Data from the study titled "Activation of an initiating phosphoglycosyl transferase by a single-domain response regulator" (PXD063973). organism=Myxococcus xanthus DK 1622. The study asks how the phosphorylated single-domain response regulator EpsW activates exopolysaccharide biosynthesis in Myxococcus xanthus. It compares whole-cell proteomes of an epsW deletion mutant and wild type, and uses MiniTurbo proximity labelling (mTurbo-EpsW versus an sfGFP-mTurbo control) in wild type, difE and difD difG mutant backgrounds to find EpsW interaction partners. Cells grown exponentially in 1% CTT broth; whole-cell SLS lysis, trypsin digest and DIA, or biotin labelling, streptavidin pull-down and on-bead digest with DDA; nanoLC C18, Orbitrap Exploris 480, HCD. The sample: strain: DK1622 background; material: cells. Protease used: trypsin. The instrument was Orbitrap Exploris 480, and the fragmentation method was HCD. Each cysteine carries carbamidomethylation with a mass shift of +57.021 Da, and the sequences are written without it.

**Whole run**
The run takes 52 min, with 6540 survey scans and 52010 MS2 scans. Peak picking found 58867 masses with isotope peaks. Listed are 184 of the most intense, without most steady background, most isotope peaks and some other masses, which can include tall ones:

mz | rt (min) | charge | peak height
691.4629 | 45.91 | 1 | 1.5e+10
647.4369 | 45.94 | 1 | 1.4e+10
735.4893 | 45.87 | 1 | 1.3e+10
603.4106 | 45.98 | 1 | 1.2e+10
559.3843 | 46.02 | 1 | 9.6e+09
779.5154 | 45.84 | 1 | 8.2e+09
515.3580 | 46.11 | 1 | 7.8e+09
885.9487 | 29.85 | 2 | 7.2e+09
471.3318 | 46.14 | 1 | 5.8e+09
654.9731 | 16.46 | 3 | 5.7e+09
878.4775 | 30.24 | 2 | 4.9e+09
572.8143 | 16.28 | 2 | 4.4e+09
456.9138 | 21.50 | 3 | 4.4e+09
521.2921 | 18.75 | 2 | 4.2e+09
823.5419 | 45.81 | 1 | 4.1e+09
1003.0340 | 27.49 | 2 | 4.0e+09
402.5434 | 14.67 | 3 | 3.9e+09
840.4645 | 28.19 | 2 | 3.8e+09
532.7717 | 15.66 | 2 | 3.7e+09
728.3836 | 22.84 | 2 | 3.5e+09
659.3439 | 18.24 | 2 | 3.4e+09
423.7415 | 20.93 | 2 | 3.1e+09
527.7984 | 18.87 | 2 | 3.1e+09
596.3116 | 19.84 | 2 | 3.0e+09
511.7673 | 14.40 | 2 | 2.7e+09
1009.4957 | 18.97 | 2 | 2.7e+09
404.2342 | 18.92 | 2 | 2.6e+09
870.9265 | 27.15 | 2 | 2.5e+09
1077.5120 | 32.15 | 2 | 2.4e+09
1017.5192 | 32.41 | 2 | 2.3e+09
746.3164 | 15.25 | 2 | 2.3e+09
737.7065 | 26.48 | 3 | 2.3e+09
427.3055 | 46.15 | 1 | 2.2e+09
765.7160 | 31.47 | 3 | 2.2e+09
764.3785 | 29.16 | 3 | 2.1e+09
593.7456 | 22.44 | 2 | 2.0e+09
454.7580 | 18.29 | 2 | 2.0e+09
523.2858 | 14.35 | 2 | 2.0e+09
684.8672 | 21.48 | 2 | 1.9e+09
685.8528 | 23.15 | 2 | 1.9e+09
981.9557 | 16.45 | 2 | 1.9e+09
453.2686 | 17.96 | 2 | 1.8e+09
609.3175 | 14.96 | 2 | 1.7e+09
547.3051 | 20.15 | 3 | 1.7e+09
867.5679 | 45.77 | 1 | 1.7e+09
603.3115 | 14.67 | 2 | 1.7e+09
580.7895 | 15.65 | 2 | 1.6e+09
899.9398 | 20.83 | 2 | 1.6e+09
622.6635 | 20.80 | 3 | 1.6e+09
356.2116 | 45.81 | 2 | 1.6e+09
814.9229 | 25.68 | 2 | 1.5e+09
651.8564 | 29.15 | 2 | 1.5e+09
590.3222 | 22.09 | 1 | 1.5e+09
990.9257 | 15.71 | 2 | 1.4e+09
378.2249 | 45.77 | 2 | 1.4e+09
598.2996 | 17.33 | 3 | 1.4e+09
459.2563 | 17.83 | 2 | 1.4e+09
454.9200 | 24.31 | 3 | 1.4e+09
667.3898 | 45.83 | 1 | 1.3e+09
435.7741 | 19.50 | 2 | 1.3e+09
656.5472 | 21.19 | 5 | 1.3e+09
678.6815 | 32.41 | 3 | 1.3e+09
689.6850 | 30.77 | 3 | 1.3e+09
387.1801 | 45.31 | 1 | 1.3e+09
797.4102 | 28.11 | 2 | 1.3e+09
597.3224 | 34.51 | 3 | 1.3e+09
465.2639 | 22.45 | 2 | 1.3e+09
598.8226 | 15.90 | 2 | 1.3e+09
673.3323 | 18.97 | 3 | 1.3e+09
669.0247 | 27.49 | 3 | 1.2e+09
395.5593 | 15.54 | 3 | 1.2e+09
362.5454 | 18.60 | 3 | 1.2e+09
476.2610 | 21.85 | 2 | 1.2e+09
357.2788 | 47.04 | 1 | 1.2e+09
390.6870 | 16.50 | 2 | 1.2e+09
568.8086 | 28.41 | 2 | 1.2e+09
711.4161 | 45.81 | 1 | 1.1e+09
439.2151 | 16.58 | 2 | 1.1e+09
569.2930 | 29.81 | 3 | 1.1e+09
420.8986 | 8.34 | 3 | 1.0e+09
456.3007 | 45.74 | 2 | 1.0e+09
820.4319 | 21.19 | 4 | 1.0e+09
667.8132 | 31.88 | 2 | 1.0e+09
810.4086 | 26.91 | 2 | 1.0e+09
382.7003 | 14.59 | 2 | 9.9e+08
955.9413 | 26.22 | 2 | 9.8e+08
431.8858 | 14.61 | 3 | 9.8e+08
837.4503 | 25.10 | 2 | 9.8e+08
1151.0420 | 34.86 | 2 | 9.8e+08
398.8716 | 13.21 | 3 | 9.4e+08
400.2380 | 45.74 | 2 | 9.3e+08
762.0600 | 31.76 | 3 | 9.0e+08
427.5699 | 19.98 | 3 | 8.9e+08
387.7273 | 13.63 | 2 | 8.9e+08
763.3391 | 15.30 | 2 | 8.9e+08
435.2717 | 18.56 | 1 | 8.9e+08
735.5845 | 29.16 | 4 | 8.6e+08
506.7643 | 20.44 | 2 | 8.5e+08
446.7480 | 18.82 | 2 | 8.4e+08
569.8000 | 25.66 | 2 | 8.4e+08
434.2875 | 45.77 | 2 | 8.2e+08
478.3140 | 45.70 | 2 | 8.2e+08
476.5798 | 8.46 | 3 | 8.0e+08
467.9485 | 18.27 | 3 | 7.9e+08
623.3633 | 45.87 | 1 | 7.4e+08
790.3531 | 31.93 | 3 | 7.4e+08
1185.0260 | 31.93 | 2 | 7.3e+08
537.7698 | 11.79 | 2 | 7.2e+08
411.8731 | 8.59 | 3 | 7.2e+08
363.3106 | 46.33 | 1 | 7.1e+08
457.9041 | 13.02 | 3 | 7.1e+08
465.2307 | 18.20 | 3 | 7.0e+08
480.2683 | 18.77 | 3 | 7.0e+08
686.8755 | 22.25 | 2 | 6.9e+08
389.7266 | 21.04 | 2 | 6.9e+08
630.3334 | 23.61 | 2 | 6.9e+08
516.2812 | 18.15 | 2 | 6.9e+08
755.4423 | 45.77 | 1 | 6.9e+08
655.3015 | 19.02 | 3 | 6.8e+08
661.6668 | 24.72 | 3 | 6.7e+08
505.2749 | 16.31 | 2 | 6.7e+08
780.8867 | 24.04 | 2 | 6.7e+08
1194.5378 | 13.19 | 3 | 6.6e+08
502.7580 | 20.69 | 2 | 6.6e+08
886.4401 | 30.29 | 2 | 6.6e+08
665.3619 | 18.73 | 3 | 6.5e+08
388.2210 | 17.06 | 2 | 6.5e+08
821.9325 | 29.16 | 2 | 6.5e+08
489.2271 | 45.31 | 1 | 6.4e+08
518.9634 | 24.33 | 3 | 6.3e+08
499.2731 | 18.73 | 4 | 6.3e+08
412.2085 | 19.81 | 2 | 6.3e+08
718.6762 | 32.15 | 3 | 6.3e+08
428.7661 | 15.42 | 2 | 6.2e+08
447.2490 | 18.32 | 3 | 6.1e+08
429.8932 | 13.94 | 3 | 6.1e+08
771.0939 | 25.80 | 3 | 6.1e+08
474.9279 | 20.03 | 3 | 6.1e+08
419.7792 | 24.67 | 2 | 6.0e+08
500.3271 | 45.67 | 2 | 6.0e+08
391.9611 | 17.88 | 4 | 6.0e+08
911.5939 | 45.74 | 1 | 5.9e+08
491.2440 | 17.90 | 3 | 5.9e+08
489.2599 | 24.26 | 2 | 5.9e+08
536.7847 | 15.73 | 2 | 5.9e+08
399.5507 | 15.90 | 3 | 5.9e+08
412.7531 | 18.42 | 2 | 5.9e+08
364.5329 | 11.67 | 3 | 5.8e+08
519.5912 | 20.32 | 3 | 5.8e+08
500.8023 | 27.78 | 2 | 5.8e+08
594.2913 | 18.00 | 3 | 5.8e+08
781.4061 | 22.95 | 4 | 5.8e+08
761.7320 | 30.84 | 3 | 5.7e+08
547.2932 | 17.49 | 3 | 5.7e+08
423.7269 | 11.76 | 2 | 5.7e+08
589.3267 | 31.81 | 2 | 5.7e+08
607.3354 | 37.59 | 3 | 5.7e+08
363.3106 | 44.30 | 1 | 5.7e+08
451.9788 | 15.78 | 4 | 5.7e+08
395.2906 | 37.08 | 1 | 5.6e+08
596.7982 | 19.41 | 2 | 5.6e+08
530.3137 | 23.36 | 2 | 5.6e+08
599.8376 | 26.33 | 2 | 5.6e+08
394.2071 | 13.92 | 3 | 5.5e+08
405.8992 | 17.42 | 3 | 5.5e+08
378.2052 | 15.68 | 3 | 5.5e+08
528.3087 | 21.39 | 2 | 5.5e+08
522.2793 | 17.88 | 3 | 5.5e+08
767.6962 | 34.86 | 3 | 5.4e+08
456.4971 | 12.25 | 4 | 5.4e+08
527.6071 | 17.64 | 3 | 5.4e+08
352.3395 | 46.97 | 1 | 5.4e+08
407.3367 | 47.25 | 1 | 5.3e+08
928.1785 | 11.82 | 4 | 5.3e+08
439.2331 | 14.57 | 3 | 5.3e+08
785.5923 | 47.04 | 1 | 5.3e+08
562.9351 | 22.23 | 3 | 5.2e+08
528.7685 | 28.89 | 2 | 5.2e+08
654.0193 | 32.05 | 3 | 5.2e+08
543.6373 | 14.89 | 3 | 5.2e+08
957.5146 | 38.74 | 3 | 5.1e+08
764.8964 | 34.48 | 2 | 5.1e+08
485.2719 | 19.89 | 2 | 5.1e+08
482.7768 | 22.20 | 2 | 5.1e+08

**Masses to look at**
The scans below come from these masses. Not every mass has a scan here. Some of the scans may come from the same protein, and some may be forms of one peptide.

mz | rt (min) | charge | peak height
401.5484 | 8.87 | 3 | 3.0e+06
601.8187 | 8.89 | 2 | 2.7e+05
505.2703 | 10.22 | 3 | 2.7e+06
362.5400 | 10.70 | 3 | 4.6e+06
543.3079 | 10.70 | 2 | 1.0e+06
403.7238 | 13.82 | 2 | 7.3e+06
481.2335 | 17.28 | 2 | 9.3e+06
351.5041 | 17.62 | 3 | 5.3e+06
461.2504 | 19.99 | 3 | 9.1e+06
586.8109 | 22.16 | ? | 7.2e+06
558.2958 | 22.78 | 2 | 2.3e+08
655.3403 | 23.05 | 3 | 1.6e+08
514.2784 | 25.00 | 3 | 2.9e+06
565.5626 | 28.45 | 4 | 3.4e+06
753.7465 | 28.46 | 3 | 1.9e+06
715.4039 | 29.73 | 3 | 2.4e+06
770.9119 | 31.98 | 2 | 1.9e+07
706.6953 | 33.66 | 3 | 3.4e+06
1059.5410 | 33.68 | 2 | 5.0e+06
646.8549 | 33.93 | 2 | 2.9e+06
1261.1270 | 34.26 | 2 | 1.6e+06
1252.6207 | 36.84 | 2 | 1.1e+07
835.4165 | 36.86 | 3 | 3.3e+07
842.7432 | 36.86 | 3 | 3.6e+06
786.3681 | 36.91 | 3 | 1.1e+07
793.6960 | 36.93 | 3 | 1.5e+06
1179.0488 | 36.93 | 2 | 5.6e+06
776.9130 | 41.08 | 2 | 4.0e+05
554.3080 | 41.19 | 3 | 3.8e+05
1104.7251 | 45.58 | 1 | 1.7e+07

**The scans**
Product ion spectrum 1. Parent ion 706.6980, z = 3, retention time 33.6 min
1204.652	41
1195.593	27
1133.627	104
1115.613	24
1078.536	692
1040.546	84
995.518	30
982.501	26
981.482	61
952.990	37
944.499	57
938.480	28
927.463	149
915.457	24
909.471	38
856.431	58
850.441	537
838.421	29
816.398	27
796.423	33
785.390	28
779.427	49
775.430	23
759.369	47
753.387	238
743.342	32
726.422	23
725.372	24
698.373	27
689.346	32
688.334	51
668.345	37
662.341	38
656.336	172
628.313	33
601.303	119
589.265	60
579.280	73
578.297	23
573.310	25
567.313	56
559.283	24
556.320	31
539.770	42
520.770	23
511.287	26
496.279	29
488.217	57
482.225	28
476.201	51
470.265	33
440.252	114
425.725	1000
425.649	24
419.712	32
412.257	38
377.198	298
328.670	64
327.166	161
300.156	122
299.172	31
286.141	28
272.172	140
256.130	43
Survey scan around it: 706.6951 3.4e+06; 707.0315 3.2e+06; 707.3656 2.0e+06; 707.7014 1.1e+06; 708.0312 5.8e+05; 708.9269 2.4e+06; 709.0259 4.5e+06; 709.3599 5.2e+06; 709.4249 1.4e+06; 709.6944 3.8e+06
Ions assigned: 272.172 = y2 +PR | 559.283 = y5 +SAE | 656.336 = y6 +P | 328.670 = y6 2+ | 753.387 = y7 +P | 377.198 = y7 2+ | 850.441 = y8 +P | 425.725 = y8 2+ | 981.482 = y9 +M | 1078.536 = y10 +P | 539.770 = y10 2+ | 300.156 = b3 +ALD | 470.265 = b5 +LG | 601.303 = b6 +M | 785.390 = b8 +PS | 856.431 = b9 +A | 927.463 = b10 +A | 1040.546 = b11 +I | 816.398 = y16-NH3 2+ | 838.421 = b9-H2O | 573.310 = a6 | 256.130 = int. PSA | 286.141 = int. DLG | 327.166 = int. PSAA | 440.252 = int. PSAAI | 482.225 = int. PPSAE | 579.280 = int. PPPSAE
Peptide call: ALDLGMPSAAIPMPPPSAEPR
ID confidence: 99%
Lower-ranked matches: none close
Protein: Serine-threonine protein kinase (MXAN_1088, Q1DDC5)

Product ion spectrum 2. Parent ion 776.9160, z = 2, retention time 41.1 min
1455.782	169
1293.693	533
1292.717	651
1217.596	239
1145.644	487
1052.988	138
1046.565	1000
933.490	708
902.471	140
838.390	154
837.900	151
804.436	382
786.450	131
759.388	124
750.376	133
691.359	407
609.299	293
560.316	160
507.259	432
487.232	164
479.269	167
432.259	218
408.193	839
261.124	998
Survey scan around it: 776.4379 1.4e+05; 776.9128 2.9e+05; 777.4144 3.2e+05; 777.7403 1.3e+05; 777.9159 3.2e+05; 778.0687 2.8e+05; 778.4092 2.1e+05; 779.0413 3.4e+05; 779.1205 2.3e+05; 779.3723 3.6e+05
Ions assigned: 432.259 = y4 | 560.316 = y5 +Q | 691.359 = y6 +M | 804.436 = y7 +L | 933.490 = y8 +E | 1046.565 = y9 +L | 1145.644 = y10 +V | 1292.717 = y11 +F | 1455.782 = y12 +Y | 261.124 = b2 +PY | 408.193 = b3 +F | 507.259 = b4 +V | 479.269 = a4
Peptide call: PYFVLELMQGSLR
ID confidence: 99%
Lower-ranked matches: none close
Protein: Serine-threonine protein kinase (MXAN_1088, Q1DDC5)

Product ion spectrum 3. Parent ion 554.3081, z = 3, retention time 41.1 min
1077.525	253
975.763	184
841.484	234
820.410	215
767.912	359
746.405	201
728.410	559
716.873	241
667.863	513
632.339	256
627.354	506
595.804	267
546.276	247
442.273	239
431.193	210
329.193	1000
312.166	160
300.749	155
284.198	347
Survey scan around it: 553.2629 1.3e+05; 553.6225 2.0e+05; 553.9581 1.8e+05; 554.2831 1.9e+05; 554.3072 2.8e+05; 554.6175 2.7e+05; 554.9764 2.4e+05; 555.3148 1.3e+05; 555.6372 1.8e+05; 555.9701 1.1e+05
Ions assigned: 329.193 = y3 +PGR | 442.273 = y4 +I | 627.354 = y6 +GQ | 728.410 = y7 +T | 841.484 = y8 +L | 284.198 = b3 +GIL | 312.166 = y3-NH3
Peptide call: GILLYEMLTGQIPGR
ID confidence: 90%
Lower-ranked matches: none close
Protein: Serine-threonine protein kinase (MXAN_1088, Q1DDC5)

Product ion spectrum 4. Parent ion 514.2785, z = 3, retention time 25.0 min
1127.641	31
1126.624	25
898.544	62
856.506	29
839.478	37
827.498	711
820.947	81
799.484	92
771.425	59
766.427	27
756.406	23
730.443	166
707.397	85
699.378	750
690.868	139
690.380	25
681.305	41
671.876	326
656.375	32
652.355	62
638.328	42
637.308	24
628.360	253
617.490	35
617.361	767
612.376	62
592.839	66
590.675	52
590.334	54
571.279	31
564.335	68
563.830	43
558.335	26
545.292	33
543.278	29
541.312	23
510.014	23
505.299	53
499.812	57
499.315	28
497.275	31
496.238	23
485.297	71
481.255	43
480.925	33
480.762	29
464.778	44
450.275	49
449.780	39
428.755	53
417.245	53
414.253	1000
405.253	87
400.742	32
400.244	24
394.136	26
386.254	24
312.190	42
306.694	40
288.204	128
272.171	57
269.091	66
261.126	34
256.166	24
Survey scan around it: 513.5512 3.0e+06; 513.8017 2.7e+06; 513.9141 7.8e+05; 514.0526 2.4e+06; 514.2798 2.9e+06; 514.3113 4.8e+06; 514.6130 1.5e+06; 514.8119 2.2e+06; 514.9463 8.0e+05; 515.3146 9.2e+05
Ions assigned: nothing assigned
Peptide call: no reliable match

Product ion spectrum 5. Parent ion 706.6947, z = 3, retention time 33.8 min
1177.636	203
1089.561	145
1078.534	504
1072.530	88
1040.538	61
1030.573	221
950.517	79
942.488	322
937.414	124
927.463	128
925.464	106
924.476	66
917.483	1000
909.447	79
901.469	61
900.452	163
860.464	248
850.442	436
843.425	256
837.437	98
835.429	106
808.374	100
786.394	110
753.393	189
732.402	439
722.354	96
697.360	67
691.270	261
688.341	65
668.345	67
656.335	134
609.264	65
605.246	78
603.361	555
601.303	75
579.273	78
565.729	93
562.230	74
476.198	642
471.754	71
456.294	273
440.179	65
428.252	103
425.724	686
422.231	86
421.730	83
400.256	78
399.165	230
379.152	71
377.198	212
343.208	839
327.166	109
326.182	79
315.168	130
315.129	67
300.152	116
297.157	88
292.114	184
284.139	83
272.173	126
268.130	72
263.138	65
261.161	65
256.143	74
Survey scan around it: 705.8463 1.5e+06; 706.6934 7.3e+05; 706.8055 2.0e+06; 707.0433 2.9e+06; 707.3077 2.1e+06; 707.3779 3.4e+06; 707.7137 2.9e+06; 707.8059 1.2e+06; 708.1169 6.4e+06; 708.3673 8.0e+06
Same precursor as scan 1 and at about the same time. The peaks in common include that scan's b11, y2, y6, y7, y7 2+, y8, y8 2+ and y10.
Ions assigned: 272.173 = y2 +PR | 656.335 = y6 | 753.393 = y7 +P | 377.198 = y7 2+ | 850.442 = y8 +P | 425.724 = y8 2+ | 1078.534 = y10 +PM | 300.152 = b3 +ALD | 601.303 = b6 +LGM | 927.463 = b10 | 1040.538 = b11 +I | 901.469 = y18-NH3 2+ | 909.447 = b10-H2O | 327.166 = int. PSAA | 579.273 = int. PPPSAE
Peptide call: ALDLGMPSAAIPMPPPSAEPR
ID confidence: 85%
Lower-ranked matches: none of these (15%)
Protein: Serine-threonine protein kinase (MXAN_1088, Q1DDC5)

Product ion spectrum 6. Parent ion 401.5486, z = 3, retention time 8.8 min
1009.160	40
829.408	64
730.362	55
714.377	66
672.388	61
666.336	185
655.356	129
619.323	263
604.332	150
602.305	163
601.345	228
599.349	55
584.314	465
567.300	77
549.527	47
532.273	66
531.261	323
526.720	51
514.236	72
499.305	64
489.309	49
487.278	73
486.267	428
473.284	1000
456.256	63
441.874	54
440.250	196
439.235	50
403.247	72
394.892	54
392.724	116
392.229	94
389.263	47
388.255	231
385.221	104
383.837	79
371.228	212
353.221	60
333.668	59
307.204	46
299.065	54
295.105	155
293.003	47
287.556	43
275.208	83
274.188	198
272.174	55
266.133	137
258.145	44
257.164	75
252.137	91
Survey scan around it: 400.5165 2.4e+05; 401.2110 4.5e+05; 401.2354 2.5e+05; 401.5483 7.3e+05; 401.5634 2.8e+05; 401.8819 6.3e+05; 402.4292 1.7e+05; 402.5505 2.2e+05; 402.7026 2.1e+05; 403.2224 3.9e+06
Ions assigned: 274.188 = y2 +VR | 473.284 = y4 +AQ | 601.345 = y5 +Q | 672.388 = y6 +A | 258.145 = b2 +KE | 371.228 = b3 +L | 531.261 = b4 +C | 266.133 = b4 2+ | 602.305 = b5 +A | 730.362 = b6 +Q | 257.164 = y2-NH3 | 385.221 = y3-NH3 | 456.256 = y4-NH3 | 584.314 = y5-NH3 | 655.356 = y6-NH3 | 353.221 = b3-H2O | 514.236 = b4-NH3
Peptide call: KELCAQAQVR
ID confidence: 99%
Lower-ranked matches: none close
Protein: Serine-threonine protein kinase (MXAN_1088, Q1DDC5)

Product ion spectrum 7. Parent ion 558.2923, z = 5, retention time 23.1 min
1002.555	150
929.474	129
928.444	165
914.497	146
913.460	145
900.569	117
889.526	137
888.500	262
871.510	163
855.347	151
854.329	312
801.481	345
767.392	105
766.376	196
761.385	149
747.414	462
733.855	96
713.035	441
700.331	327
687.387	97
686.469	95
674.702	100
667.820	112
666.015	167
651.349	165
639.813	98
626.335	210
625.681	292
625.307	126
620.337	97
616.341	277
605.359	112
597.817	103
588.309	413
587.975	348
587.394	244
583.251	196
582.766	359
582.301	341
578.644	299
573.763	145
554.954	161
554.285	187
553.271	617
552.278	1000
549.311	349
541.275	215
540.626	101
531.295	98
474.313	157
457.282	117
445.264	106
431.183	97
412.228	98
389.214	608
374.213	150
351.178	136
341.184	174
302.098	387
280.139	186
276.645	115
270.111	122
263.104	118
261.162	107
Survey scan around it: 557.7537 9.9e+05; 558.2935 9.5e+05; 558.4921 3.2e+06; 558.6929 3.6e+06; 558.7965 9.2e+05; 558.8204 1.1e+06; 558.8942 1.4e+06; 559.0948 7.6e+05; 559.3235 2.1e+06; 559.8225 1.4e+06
Ions assigned: 389.214 = y4 | 552.278 = y5 +Y | 276.645 = y5 2+ | 651.349 = y6 +V | 766.376 = y7 +D | 280.139 = b3 +AAH | 351.178 = b4 +A | 541.275 = b11 2+ | 597.817 = b12 2+ +I | 554.954 = b16 3+ | 587.975 = b17 3+ +V | 625.681 = b18 3+ +L | 674.702 = b19 3+ +F | 713.035 = b20 3+ +D | 554.285 = y10-H2O 2+ | 929.474 = b18-NH3 2+ | 588.309 = b17 3+ M+1
Peptide call: AAHAAGLTHHNIKPENVLFDVYGNAK
ID confidence: 90%
Lower-ranked matches: none close
Protein: Serine-threonine protein kinase (MXAN_1088, Q1DDC5)

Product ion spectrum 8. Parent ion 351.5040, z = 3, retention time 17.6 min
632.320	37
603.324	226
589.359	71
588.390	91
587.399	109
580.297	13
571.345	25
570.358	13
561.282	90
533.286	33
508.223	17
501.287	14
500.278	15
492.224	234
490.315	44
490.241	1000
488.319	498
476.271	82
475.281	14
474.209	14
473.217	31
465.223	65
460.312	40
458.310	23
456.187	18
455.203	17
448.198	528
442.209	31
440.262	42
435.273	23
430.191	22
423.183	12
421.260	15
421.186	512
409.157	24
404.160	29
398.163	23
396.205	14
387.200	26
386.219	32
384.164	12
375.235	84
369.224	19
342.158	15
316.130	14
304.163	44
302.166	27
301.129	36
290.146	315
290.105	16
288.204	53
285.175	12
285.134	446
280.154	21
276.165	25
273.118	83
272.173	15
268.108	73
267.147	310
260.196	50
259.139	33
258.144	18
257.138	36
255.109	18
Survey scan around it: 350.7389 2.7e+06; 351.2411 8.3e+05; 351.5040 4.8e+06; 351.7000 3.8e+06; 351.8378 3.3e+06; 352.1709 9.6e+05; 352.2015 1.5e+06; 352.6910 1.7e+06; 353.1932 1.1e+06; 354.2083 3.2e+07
Ions assigned: 290.146 = y2 +DR | 421.186 = y3 +M | 492.224 = y4 +A | 285.134 = b2 +FH | 448.198 = b3 +Y | 561.282 = b4 +I | 632.320 = b5 +A | 273.118 = y2-NH3 | 404.160 = y3-NH3 | 474.209 = y4-H2O | 430.191 = b3-H2O | 257.138 = a2 | 533.286 = a4
Peptide call: FHYIAMDR
ID confidence: 99%
Lower-ranked matches: none close
Protein: Serine-threonine protein kinase (MXAN_1088, Q1DDC5)

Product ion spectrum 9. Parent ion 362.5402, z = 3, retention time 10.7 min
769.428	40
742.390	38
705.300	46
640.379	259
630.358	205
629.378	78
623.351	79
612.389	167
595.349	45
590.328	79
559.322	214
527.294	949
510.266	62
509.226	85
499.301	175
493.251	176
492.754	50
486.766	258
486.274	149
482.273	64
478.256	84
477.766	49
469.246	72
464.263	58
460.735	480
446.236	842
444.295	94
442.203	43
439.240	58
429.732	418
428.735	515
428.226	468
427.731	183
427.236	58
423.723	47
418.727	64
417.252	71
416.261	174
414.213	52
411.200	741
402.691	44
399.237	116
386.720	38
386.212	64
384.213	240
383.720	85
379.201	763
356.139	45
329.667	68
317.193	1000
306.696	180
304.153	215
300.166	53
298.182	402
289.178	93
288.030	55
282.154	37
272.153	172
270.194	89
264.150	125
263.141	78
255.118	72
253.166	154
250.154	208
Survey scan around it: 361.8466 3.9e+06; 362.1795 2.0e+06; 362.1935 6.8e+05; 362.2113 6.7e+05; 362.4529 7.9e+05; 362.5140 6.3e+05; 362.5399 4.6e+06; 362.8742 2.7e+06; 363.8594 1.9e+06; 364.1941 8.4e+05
Ions assigned: 317.193 = y3 +AAR | 446.236 = y4 +E | 559.322 = y5 +L | 486.766 = y8 2+ +REQ | 270.194 = b2 +IR | 399.237 = b3 +E | 527.294 = b4 +Q | 264.150 = b4 2+ | 640.379 = b5 +L | 769.428 = b6 +E | 300.166 = y3-NH3 | 428.226 = y4-H2O | 477.766 = y8-H2O 2+ | 478.256 = y8-NH3 2+ | 253.166 = b2-NH3 | 510.266 = b4-NH3 | 623.351 = b5-NH3 | 499.301 = a4 | 414.213 = int. REQ
Peptide call: IREQLEAAR
ID confidence: 99%
Lower-ranked matches: none close
Protein: Polyketide synthase type I (MXAN_4530, Q1D3S5)

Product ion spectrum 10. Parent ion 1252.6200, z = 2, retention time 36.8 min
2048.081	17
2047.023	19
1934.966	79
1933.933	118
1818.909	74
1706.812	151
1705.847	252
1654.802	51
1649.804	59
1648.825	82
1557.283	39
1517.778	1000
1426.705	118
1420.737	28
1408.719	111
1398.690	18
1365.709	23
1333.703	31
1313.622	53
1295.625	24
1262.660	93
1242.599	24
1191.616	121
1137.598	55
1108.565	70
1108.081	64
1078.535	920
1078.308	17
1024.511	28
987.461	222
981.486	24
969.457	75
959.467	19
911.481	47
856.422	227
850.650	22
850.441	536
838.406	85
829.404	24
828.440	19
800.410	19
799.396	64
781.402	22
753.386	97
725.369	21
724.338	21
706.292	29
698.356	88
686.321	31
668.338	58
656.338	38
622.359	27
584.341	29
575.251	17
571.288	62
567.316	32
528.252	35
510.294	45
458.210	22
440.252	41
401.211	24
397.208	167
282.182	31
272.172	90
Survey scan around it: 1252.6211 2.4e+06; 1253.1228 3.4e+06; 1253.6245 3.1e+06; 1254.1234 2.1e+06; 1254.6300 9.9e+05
Against scan 1, this peptide measures about 386.15 Da heavier. Shared peaks include scan 1's y2, y6, y7, y8, y9 and y10. Shifted by that mass: scan 1's b3 to 686.321 (b7 here), b5 to 856.422 (b9 here), b6 to 987.461 (b10 here), b9 to 1242.599 (b13 here), b10 to 1313.622 (b14 here).
Ions assigned: 272.172 = y2 +PR | 401.211 = y3 +E | 656.338 = y6 +PSA | 753.386 = y7 +P | 850.441 = y8 +P | 981.486 = y9 +M | 1078.535 = y10 +P | 1191.616 = y11 +I | 1262.660 = y12 +A | 1333.703 = y13 +A | 1420.737 = y14 +S | 1517.778 = y15 +P | 1648.825 = y16 +M | 1705.847 = y17 +G | 1818.909 = y18 +L | 1933.933 = y19 +D | 2047.023 = y20 +L | 1108.081 = y22 2+ +PA | 458.210 = b5 | 571.288 = b6 +L | 686.321 = b7 +D | 799.396 = b8 +L | 856.422 = b9 +G | 987.461 = b10 +M | 1242.599 = b13 +PSA | 1313.622 = b14 +A | 1426.705 = b15 +I | 1654.802 = b17 +PM | 781.402 = b8-H2O | 838.406 = b9-H2O | 969.457 = b10-H2O | 1295.625 = b14-H2O | 1408.719 = b15-H2O | 959.467 = a10 | 282.182 = int. PAL | 397.208 = int. PALD | 440.252 = int. PSAAI | 510.294 = int. PALDL | 567.316 = int. PALDLG
Peptide call: SAMPALDLGMPSAAIPMPPPSAEPR
ID confidence: 99%
Lower-ranked matches: none close
Protein: Serine-threonine protein kinase (MXAN_1088, Q1DDC5)

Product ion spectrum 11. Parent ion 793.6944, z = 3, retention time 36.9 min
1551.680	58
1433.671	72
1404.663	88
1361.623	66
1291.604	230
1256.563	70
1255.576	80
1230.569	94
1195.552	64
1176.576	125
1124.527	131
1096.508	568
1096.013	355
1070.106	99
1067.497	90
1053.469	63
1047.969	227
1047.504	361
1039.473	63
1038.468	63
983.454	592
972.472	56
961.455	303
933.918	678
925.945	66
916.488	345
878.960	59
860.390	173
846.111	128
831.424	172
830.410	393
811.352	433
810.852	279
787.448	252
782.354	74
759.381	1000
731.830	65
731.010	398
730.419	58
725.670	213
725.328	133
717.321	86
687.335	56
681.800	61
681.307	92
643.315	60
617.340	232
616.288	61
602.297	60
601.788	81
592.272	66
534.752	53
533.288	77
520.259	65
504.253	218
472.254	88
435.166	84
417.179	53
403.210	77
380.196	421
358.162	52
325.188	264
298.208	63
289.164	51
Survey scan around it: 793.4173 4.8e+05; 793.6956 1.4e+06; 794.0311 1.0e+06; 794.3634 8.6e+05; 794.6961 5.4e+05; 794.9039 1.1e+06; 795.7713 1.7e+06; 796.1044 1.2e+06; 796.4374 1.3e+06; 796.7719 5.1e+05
Ions assigned: nothing assigned
Peptide call: none found

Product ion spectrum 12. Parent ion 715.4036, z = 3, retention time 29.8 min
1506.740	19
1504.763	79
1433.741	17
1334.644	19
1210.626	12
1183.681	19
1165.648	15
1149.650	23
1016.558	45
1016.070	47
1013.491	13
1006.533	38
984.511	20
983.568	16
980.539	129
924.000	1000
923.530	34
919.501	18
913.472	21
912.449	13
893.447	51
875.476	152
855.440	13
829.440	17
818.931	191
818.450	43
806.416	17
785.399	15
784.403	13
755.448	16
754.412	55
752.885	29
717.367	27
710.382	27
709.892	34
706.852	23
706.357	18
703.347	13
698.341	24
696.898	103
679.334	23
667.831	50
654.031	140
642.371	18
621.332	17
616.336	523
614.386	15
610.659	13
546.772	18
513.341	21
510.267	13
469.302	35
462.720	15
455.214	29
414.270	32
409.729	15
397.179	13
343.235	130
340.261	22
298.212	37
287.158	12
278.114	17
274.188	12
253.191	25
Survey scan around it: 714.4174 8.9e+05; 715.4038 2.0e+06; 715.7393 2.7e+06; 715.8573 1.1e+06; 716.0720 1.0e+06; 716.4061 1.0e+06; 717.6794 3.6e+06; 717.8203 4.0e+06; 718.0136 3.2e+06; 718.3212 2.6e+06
Ions assigned: 343.235 = y3 +PVK | 414.270 = y4 +A | 513.341 = y5 +V | 1149.650 = y11 | 696.898 = y13 2+ +SR | 754.412 = y14 2+ +D | 818.931 = y15 2+ +E | 875.476 = y16 2+ +L | 924.000 = y17 2+ +P | 616.336 = y17 3+ | 980.539 = y18 2+ +L | 654.031 = y18 3+ | 1016.070 = y19 2+ +A | 298.212 = b3 +LAL | 455.214 = int. PLED
Peptide call: LALPLEDSRPEPALEVAPVK
ID confidence: 99%
Lower-ranked matches: none close
Protein: Polyketide synthase type I (MXAN_4530, Q1D3S5)

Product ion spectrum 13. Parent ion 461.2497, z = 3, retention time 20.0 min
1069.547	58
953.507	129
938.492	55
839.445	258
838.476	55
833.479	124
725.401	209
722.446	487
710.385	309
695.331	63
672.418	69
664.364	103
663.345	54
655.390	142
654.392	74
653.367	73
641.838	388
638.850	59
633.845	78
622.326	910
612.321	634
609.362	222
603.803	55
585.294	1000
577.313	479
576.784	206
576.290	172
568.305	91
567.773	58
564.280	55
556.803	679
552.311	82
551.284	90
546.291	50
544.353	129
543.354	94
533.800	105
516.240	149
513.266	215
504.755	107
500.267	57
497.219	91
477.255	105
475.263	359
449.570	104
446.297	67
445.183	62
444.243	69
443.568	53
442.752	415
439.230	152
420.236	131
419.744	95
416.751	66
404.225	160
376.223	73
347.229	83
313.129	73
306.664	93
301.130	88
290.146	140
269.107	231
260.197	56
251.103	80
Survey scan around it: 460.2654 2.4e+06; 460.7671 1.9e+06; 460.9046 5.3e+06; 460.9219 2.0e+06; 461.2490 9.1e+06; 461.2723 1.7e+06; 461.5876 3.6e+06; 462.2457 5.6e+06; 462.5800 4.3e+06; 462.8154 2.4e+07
Ions assigned: 404.225 = y3 +QTR | 475.263 = y4 +A | 612.321 = y5 +H | 306.664 = y5 2+ | 725.401 = y6 +L | 839.445 = y7 +N | 513.266 = y8 2+ +W | 585.294 = y10 2+ +GS | 641.838 = y11 2+ +L | 504.755 = y8-NH3 2+ | 576.290 = y10-H2O 2+ | 576.784 = y10-NH3 2+ | 445.183 = int. GSWN
Peptide call: VLGSWNLHAQTR
ID confidence: 99%
Lower-ranked matches: none close
Protein: Polyketide synthase type I (MXAN_4530, Q1D3S5)
Apparently also in the isolation window: AQIYVLSK [z=2] - 347.229 = y3 | 446.297 = y4 | 609.362 = y5 | 722.446 = y6

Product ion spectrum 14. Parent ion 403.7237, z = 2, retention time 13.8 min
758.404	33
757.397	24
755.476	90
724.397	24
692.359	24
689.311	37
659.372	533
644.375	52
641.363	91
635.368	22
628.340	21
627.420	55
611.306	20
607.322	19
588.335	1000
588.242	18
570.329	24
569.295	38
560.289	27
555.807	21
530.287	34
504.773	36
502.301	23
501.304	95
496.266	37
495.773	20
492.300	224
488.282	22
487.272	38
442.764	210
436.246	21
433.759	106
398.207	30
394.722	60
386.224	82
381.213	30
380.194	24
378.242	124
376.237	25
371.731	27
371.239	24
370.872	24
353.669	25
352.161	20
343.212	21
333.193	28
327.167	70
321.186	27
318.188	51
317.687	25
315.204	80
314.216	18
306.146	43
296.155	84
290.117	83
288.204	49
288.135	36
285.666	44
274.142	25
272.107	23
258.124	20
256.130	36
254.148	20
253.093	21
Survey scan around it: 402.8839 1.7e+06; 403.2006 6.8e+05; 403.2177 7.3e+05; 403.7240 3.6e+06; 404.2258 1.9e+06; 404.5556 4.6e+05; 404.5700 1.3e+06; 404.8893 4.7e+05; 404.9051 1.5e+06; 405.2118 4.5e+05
Ions assigned: 315.204 = y3 +APK | 501.304 = y5 +VS | 588.335 = y6 +S | 659.372 = y7 +A | 306.146 = b3 +FAS | 570.329 = y6-H2O | 285.666 = y6-H2O 2+ | 641.363 = y7-H2O | 321.186 = y7-H2O 2+ | 288.135 = b3-H2O | 394.722 = precursor-H2O 2+ | 256.130 = int. SAP | 274.142 = int. SVS
Peptide call: FASVSAPK
ID confidence: 95%
Lower-ranked matches: none close
Protein: Polyketide synthase type I (MXAN_4530, Q1D3S5)

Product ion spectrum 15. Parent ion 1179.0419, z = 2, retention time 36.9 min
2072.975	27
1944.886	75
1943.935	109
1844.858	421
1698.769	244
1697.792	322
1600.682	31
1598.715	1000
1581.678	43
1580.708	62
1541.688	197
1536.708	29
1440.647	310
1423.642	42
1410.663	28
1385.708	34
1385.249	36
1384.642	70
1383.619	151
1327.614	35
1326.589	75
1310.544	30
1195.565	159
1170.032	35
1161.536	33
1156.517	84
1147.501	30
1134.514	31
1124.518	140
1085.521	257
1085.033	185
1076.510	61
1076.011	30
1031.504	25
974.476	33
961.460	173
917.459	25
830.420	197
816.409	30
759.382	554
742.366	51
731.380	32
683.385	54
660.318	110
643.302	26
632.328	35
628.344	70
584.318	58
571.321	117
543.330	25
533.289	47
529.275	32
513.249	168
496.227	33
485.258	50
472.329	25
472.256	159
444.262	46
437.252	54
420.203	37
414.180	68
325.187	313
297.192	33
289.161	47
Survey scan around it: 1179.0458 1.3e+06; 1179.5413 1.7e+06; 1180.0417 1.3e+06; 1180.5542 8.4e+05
Ions assigned: 289.161 = y2 +NR | 420.203 = y3 +M | 533.289 = y4 +L | 830.420 = y7 +APE | 961.460 = y8 +M | 1124.518 = y9 +Y | 1195.565 = y10 +A | 1326.589 = y11 +M | 1383.619 = y12 +G | 1440.647 = y13 +G | 1541.688 = y14 +T | 1697.792 = y16 +VG | 1844.858 = y17 +F | 1943.935 = y18 +V | 1085.033 = y20 2+ +PQ | 414.180 = b4 | 513.249 = b5 +V | 660.318 = b6 +F | 759.382 = b7 +V | 816.409 = b8 +G | 917.459 = b9 +T | 974.476 = b10 +G | 1031.504 = b11 +G | 1598.715 = b16 | 1423.642 = y13-NH3 | 1076.011 = y20-H2O 2+ | 1076.510 = y20-NH3 2+ | 496.227 = b5-NH3 | 643.302 = b6-NH3 | 742.366 = b7-NH3 | 1580.708 = b16-H2O | 1581.678 = b16-NH3 | 485.258 = a5 | 632.328 = a6 | 1170.032 = precursor-H2O 2+ | 325.187 = int. PQV | 472.256 = int. PQVF | 571.321 = int. PQVFV | 628.344 = int. PQVFVG
Peptide call: GMPQVFVGTGGMAYMAPELMNR
ID confidence: 90%
Lower-ranked matches: none close
Protein: Serine-threonine protein kinase (MXAN_1088, Q1DDC5)

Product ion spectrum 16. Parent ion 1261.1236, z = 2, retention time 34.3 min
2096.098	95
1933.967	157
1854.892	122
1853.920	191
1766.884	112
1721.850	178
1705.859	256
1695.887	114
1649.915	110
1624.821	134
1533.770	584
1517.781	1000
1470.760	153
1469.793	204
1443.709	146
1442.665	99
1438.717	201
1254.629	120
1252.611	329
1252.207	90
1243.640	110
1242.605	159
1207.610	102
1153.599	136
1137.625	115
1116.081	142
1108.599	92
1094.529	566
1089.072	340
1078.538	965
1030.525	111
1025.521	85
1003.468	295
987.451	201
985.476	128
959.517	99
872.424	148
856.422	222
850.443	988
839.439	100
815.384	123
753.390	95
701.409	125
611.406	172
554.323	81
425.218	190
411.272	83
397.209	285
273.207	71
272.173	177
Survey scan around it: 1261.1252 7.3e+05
Ions assigned: 272.173 = y2 +PR | 753.390 = y7 | 850.443 = y8 +P | 1094.529 = y10 +PM[Oxidation] | 1207.610 = y11 +I | 1533.770 = y15 | 1721.850 = y17 +GM | 1116.081 = y22 2+ | 856.422 = b9 | 987.451 = b10 +M | 1242.605 = b13 +PSA | 397.209 = int. PALD
Peptide call: SAMPALDLGMPSAAIPM[Oxidation]PPPSAEPR with an M+1 precursor
ID confidence: 65%
Lower-ranked matches: SAMPALDLGM[Oxidation]PSAAIPMPPPSAEPR with an M+1 precursor (10%); SAM[Oxidation]PALDLGMPSAAIPMPPPSAEPR with an M+1 precursor (10%); none of these (15%)
Localization is not certain.
Protein: Serine-threonine protein kinase (MXAN_1088, Q1DDC5)

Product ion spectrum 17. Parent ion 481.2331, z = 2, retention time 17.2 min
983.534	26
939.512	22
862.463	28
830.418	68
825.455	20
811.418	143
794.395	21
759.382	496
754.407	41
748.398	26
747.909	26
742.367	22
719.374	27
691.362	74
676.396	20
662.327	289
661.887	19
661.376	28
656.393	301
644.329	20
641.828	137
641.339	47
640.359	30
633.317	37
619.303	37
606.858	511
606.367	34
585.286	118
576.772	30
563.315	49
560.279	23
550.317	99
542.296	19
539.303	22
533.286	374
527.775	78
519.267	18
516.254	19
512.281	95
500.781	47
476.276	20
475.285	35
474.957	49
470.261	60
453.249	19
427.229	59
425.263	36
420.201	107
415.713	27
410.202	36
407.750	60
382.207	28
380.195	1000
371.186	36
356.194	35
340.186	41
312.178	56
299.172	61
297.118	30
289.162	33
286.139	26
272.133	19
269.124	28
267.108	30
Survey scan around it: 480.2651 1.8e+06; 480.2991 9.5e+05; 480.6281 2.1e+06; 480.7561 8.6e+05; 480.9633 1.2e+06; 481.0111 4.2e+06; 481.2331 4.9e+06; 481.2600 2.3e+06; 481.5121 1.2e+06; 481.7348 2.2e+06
Against scan 15, this peptide measures about 1395.62 Da lighter. Shared peaks include scan 15's y2, y3, y4 and y7.
Ions assigned: 289.162 = y2 +NR | 420.201 = y3 +M | 533.286 = y4 +L | 662.327 = y5 +E | 759.382 = y6 +P | 380.195 = y6 2+ | 830.418 = y7 +A | 415.713 = y7 2+ | 272.133 = y2-NH3 | 371.186 = y6-H2O 2+ | 340.186 = int. PEL
Peptide call: MAPELMNR
ID confidence: 99%
Lower-ranked matches: none close
Protein: Serine-threonine protein kinase (MXAN_1088, Q1DDC5)

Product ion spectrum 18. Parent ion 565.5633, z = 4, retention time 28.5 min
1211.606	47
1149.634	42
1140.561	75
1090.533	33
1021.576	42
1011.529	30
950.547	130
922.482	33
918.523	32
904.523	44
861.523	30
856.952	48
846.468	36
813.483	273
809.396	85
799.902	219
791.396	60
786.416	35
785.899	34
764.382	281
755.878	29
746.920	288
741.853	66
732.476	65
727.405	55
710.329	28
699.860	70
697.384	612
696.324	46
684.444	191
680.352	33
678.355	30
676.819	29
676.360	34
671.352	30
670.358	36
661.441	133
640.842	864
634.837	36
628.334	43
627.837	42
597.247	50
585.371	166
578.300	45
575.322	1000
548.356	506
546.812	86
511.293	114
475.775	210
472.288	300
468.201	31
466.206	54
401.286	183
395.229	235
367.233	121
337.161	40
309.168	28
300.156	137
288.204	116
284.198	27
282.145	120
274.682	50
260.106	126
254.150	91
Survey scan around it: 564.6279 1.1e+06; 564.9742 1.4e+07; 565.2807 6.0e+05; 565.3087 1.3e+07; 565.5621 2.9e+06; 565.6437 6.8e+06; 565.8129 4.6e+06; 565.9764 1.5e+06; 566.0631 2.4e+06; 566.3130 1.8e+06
Ions assigned: 288.204 = y2 +LR | 401.286 = y3 +I | 548.356 = y4 +F | 274.682 = y4 2+ | 661.441 = y5 +L | 732.476 = y6 +A | 861.523 = y7 +E | 260.106 = b2 +MQ | 578.300 = b10 2+ | 627.837 = b11 2+ +V | 671.352 = b12 2+ +S | 699.860 = b13 2+ +G | 764.382 = b14 2+ +E | 799.902 = b15 2+ +A | 922.482 = b8-NH3 | 755.878 = b14-NH3 2+ | 791.396 = b15-NH3 2+ | 628.334 = b11 2+ M+1
Peptide call: MQKPALNRDTVSGEALFILR
ID confidence: 99%
Lower-ranked matches: none close
Protein: Serine-threonine protein kinase (MXAN_1088, Q1DDC5)
Apparently also in the isolation window: EAVLMGAAHEVLPLSR [z=3] - 300.156 = b3 | 472.288 = y4 | 585.371 = y5 | 684.444 = y6 | 813.483 = y7 | 950.547 = y8 | 1021.576 = y9 | 1149.634 = y11

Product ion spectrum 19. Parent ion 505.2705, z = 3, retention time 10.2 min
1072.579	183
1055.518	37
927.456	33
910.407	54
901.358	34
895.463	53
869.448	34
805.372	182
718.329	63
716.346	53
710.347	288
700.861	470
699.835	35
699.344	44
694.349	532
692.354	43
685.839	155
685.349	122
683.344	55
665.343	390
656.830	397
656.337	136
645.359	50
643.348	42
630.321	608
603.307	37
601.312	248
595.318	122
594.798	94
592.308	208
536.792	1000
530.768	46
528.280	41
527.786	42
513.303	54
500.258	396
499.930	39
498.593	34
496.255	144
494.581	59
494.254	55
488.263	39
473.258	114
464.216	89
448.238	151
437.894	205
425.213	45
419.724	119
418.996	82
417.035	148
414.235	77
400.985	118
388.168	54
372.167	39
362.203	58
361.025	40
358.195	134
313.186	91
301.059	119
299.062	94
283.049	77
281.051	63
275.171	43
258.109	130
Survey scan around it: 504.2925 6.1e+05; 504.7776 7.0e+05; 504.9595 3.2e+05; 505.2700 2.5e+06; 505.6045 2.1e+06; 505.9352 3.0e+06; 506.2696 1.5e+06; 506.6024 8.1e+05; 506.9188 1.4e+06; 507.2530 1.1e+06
Ions assigned: 275.171 = y3 +AGK | 362.203 = y4 +S | 645.359 = y7 +PSV | 488.263 = y10 2+ +SSR | 1072.579 = y11 +P | 536.792 = y11 2+ | 601.312 = y12 2+ +E | 665.343 = y13 2+ +Q | 700.861 = y14 2+ +A | 313.186 = b3 +LAQ | 869.448 = b8 | 527.786 = y11-H2O 2+ | 528.280 = y11-NH3 2+ | 592.308 = y12-H2O 2+ | 656.337 = y13-H2O 2+ | 656.830 = y13-NH3 2+ | 692.354 = y14-NH3 2+
Peptide call: LAQEPSSRPSVSAGK
ID confidence: 99%
Lower-ranked matches: none close
Protein: Polyketide synthase type I (MXAN_4530, Q1D3S5)

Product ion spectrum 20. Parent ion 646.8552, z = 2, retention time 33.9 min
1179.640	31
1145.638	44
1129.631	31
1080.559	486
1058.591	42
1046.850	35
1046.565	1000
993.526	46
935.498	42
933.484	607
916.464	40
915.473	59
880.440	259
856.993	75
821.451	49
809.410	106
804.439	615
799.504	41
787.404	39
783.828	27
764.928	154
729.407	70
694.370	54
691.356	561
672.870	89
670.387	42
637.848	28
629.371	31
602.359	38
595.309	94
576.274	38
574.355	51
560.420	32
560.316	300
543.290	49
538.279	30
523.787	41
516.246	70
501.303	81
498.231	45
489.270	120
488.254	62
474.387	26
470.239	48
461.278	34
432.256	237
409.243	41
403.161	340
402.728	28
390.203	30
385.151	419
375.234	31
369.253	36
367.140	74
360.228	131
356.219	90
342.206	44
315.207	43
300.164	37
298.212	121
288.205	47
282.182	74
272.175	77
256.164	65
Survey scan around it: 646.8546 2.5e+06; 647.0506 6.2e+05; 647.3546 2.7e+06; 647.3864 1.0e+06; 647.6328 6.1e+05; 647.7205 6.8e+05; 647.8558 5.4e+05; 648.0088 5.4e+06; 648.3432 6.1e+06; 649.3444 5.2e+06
Compared with scan 2, this peptide measures about 260.12 Da lighter. Shared peaks include scan 2's y4, y5, y6, y7, y8, y9 and y10.
Ions assigned: 288.205 = y2 +LR | 375.234 = y3 +S | 432.256 = y4 +G | 560.316 = y5 +Q | 691.356 = y6 +M | 804.439 = y7 +L | 402.728 = y7 2+ | 933.484 = y8 +E | 1046.565 = y9 +L | 523.787 = y9 2+ | 1145.638 = y10 +V | 360.228 = b3 +FVL | 489.270 = b4 +E | 602.359 = b5 +L | 543.290 = y5-NH3 | 787.404 = y7-NH3 | 915.473 = y8-H2O | 916.464 = y8-NH3 | 461.278 = a4 | 637.848 = precursor-H2O 2+ | 356.219 = int. LEL
Peptide call: FVLELMQGSLR
ID confidence: 99%
Lower-ranked matches: none close
Protein: Serine-threonine protein kinase (MXAN_1088, Q1DDC5)

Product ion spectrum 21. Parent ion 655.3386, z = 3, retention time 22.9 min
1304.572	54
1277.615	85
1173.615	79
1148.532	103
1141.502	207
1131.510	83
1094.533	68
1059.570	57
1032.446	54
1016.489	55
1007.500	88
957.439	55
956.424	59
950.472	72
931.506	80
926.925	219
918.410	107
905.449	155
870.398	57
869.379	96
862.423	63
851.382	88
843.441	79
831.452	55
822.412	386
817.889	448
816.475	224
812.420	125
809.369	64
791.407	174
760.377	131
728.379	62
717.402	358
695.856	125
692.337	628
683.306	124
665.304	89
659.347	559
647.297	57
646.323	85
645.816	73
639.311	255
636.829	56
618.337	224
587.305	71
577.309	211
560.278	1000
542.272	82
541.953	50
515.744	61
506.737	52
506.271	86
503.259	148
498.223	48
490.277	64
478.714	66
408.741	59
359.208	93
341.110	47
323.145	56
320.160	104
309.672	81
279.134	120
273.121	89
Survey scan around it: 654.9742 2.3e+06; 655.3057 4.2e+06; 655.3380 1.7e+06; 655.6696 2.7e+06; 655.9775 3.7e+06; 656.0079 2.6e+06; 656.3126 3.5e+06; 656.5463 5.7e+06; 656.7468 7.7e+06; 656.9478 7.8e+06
Ions assigned: 279.134 = y2 +PY | 506.271 = y4 +AR | 577.309 = y5 +A | 692.337 = y6 +D | 791.407 = y7 +V | 905.449 = y8 +N | 1148.532 = y10 +DQ | 490.277 = b5 | 618.337 = b6 +Q | 309.672 = b6 2+ | 717.402 = b7 +V | 359.208 = b7 2+ | 816.475 = b8 +V | 408.741 = b8 2+ | 931.506 = b9 +D | 1059.570 = b10 +Q | 1173.615 = b11 +N | 587.305 = b11 2+ | 843.441 = b16 2+ | 560.278 = y5-NH3 | 1016.489 = y9-NH3 | 1131.510 = y10-NH3
Peptide call: HPGVVQVVDQNVDAARPY
ID confidence: 99%
Lower-ranked matches: none close
Protein: Serine-threonine protein kinase (MXAN_1088, Q1DDC5)

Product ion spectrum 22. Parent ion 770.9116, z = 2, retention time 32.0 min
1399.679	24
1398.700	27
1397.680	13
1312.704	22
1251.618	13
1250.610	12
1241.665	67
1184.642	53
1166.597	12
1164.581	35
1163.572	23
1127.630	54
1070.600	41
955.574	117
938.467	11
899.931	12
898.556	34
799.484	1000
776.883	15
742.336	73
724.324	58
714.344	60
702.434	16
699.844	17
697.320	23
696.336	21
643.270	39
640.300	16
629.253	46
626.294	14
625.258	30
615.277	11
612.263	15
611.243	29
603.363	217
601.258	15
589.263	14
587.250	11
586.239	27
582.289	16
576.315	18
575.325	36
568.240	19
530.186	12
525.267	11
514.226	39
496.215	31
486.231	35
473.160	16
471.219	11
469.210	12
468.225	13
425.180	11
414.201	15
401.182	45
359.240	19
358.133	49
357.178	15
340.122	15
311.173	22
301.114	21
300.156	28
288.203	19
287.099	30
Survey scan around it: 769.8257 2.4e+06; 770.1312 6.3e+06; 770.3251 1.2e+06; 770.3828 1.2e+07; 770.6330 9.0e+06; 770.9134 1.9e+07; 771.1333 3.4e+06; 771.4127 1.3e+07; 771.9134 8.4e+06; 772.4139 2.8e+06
Ions assigned: 288.203 = y2 +LR | 359.240 = y3 +A | 603.363 = y5 +PF | 702.434 = y6 +V | 799.484 = y7 +P | 898.556 = y8 +V | 955.574 = y9 +G | 1070.600 = y10 +N[Deamidated] | 1127.630 = y11 +G | 1184.642 = y12 +G | 1241.665 = y13 +G | 1312.704 = y14 +A | 300.156 = b3 +LDA | 357.178 = b4 +G | 414.201 = b5 +G | 471.219 = b6 +G | 643.270 = b8 +N[Deamidated]G | 742.336 = b9 +V | 938.467 = b11 +PV | 568.240 = b7-H2O | 625.258 = b8-H2O | 724.324 = b9-H2O | 1164.581 = b13-H2O | 615.277 = a8 | 714.344 = a9 | 287.099 = int. GGGN[Deamidated] | 301.114 = int. DAGG
Peptide call: LDAGGGN[Deamidated]GVPVPFALR
ID confidence: 99%
Lower-ranked matches: none close
Protein: Serine-threonine protein kinase (MXAN_1088, Q1DDC5)

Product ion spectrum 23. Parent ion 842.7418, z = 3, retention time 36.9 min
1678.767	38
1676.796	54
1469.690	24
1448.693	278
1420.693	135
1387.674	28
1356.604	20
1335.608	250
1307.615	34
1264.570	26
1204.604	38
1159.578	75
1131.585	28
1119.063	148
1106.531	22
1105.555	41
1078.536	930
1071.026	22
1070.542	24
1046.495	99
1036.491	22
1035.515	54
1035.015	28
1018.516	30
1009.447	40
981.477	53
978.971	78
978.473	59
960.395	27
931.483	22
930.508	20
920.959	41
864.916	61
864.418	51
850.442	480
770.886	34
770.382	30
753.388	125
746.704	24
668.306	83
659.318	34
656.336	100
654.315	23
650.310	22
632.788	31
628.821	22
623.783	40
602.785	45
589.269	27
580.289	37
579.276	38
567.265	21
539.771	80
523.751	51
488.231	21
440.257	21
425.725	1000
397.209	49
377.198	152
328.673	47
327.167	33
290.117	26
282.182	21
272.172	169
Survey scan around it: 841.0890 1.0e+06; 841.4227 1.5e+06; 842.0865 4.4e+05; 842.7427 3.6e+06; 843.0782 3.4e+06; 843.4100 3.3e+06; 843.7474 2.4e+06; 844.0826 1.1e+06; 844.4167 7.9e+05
Ions assigned: nothing assigned
Peptide call: none found

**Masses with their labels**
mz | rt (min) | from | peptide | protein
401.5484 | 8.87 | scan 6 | KELCAQAQVR | Serine-threonine protein kinase (Q1DDC5)
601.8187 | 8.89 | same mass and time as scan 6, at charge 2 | KELCAQAQVR | Serine-threonine protein kinase (Q1DDC5)
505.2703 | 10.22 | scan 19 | LAQEPSSRPSVSAGK | Polyketide synthase type I (Q1D3S5)
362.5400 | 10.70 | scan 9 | IREQLEAAR | Polyketide synthase type I (Q1D3S5)
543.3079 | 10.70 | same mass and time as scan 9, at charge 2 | IREQLEAAR | Polyketide synthase type I (Q1D3S5)
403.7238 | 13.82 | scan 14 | FASVSAPK | Polyketide synthase type I (Q1D3S5)
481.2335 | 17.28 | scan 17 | MAPELMNR | Serine-threonine protein kinase (Q1DDC5)
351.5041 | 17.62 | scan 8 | FHYIAMDR | Serine-threonine protein kinase (Q1DDC5)
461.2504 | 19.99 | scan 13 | VLGSWNLHAQTR | Polyketide synthase type I (Q1D3S5)
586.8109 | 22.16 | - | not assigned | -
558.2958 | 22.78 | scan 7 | AAHAAGLTHHNIKPENVLFDVYGNAK | Serine-threonine protein kinase (Q1DDC5)
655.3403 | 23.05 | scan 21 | HPGVVQVVDQNVDAARPY | Serine-threonine protein kinase (Q1DDC5)
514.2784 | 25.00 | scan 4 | not assigned | -
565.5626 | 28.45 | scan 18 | MQKPALNRDTVSGEALFILR | Serine-threonine protein kinase (Q1DDC5)
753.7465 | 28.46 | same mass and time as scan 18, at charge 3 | MQKPALNRDTVSGEALFILR | Serine-threonine protein kinase (Q1DDC5)
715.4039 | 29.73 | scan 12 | LALPLEDSRPEPALEVAPVK | Polyketide synthase type I (Q1D3S5)
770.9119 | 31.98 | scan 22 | LDAGGGN[Deamidated]GVPVPFALR | Serine-threonine protein kinase (Q1DDC5)
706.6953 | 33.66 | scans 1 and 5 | ALDLGMPSAAIPMPPPSAEPR | Serine-threonine protein kinase (Q1DDC5)
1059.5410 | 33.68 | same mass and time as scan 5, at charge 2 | ALDLGMPSAAIPMPPPSAEPR | Serine-threonine protein kinase (Q1DDC5)
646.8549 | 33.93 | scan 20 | FVLELMQGSLR | Serine-threonine protein kinase (Q1DDC5)
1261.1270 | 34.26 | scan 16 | SAMPALDLGMPSAAIPM[Oxidation]PPPSAEPR with an M+1 precursor (site uncertain) | Serine-threonine protein kinase (Q1DDC5)
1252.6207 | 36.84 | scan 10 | SAMPALDLGMPSAAIPMPPPSAEPR | Serine-threonine protein kinase (Q1DDC5)
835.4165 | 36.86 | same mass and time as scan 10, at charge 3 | SAMPALDLGMPSAAIPMPPPSAEPR | Serine-threonine protein kinase (Q1DDC5)
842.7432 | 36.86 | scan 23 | not assigned | -
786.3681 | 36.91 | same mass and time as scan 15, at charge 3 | GMPQVFVGTGGMAYMAPELMNR | Serine-threonine protein kinase (Q1DDC5)
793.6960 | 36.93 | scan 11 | not assigned | -
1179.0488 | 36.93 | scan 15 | GMPQVFVGTGGMAYMAPELMNR | Serine-threonine protein kinase (Q1DDC5)
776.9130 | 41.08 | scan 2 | PYFVLELMQGSLR | Serine-threonine protein kinase (Q1DDC5)
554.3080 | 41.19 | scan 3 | GILLYEMLTGQIPGR | Serine-threonine protein kinase (Q1DDC5)
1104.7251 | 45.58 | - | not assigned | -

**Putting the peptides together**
- Scans 1, 2, 3, 5, 6, 7, 8, 10, 15, 16, 17, 18, 20, 21 and 22: 13 peptides of Serine-threonine protein kinase (MXAN_1088, Q1DDC5). These scans cover residues 1-20, 59-66, 157-181, 291-329, 332-347, 358-383, 400-421 and 436-450 of its 516 residues.
- Scans 9, 12, 13, 14 and 19: 5 peptides of Polyketide synthase type I (MXAN_4530, Q1D3S5). These scans cover residues 2119-2138, 2262-2276, 2279-2287 and 2367-2386 of its 2417 residues.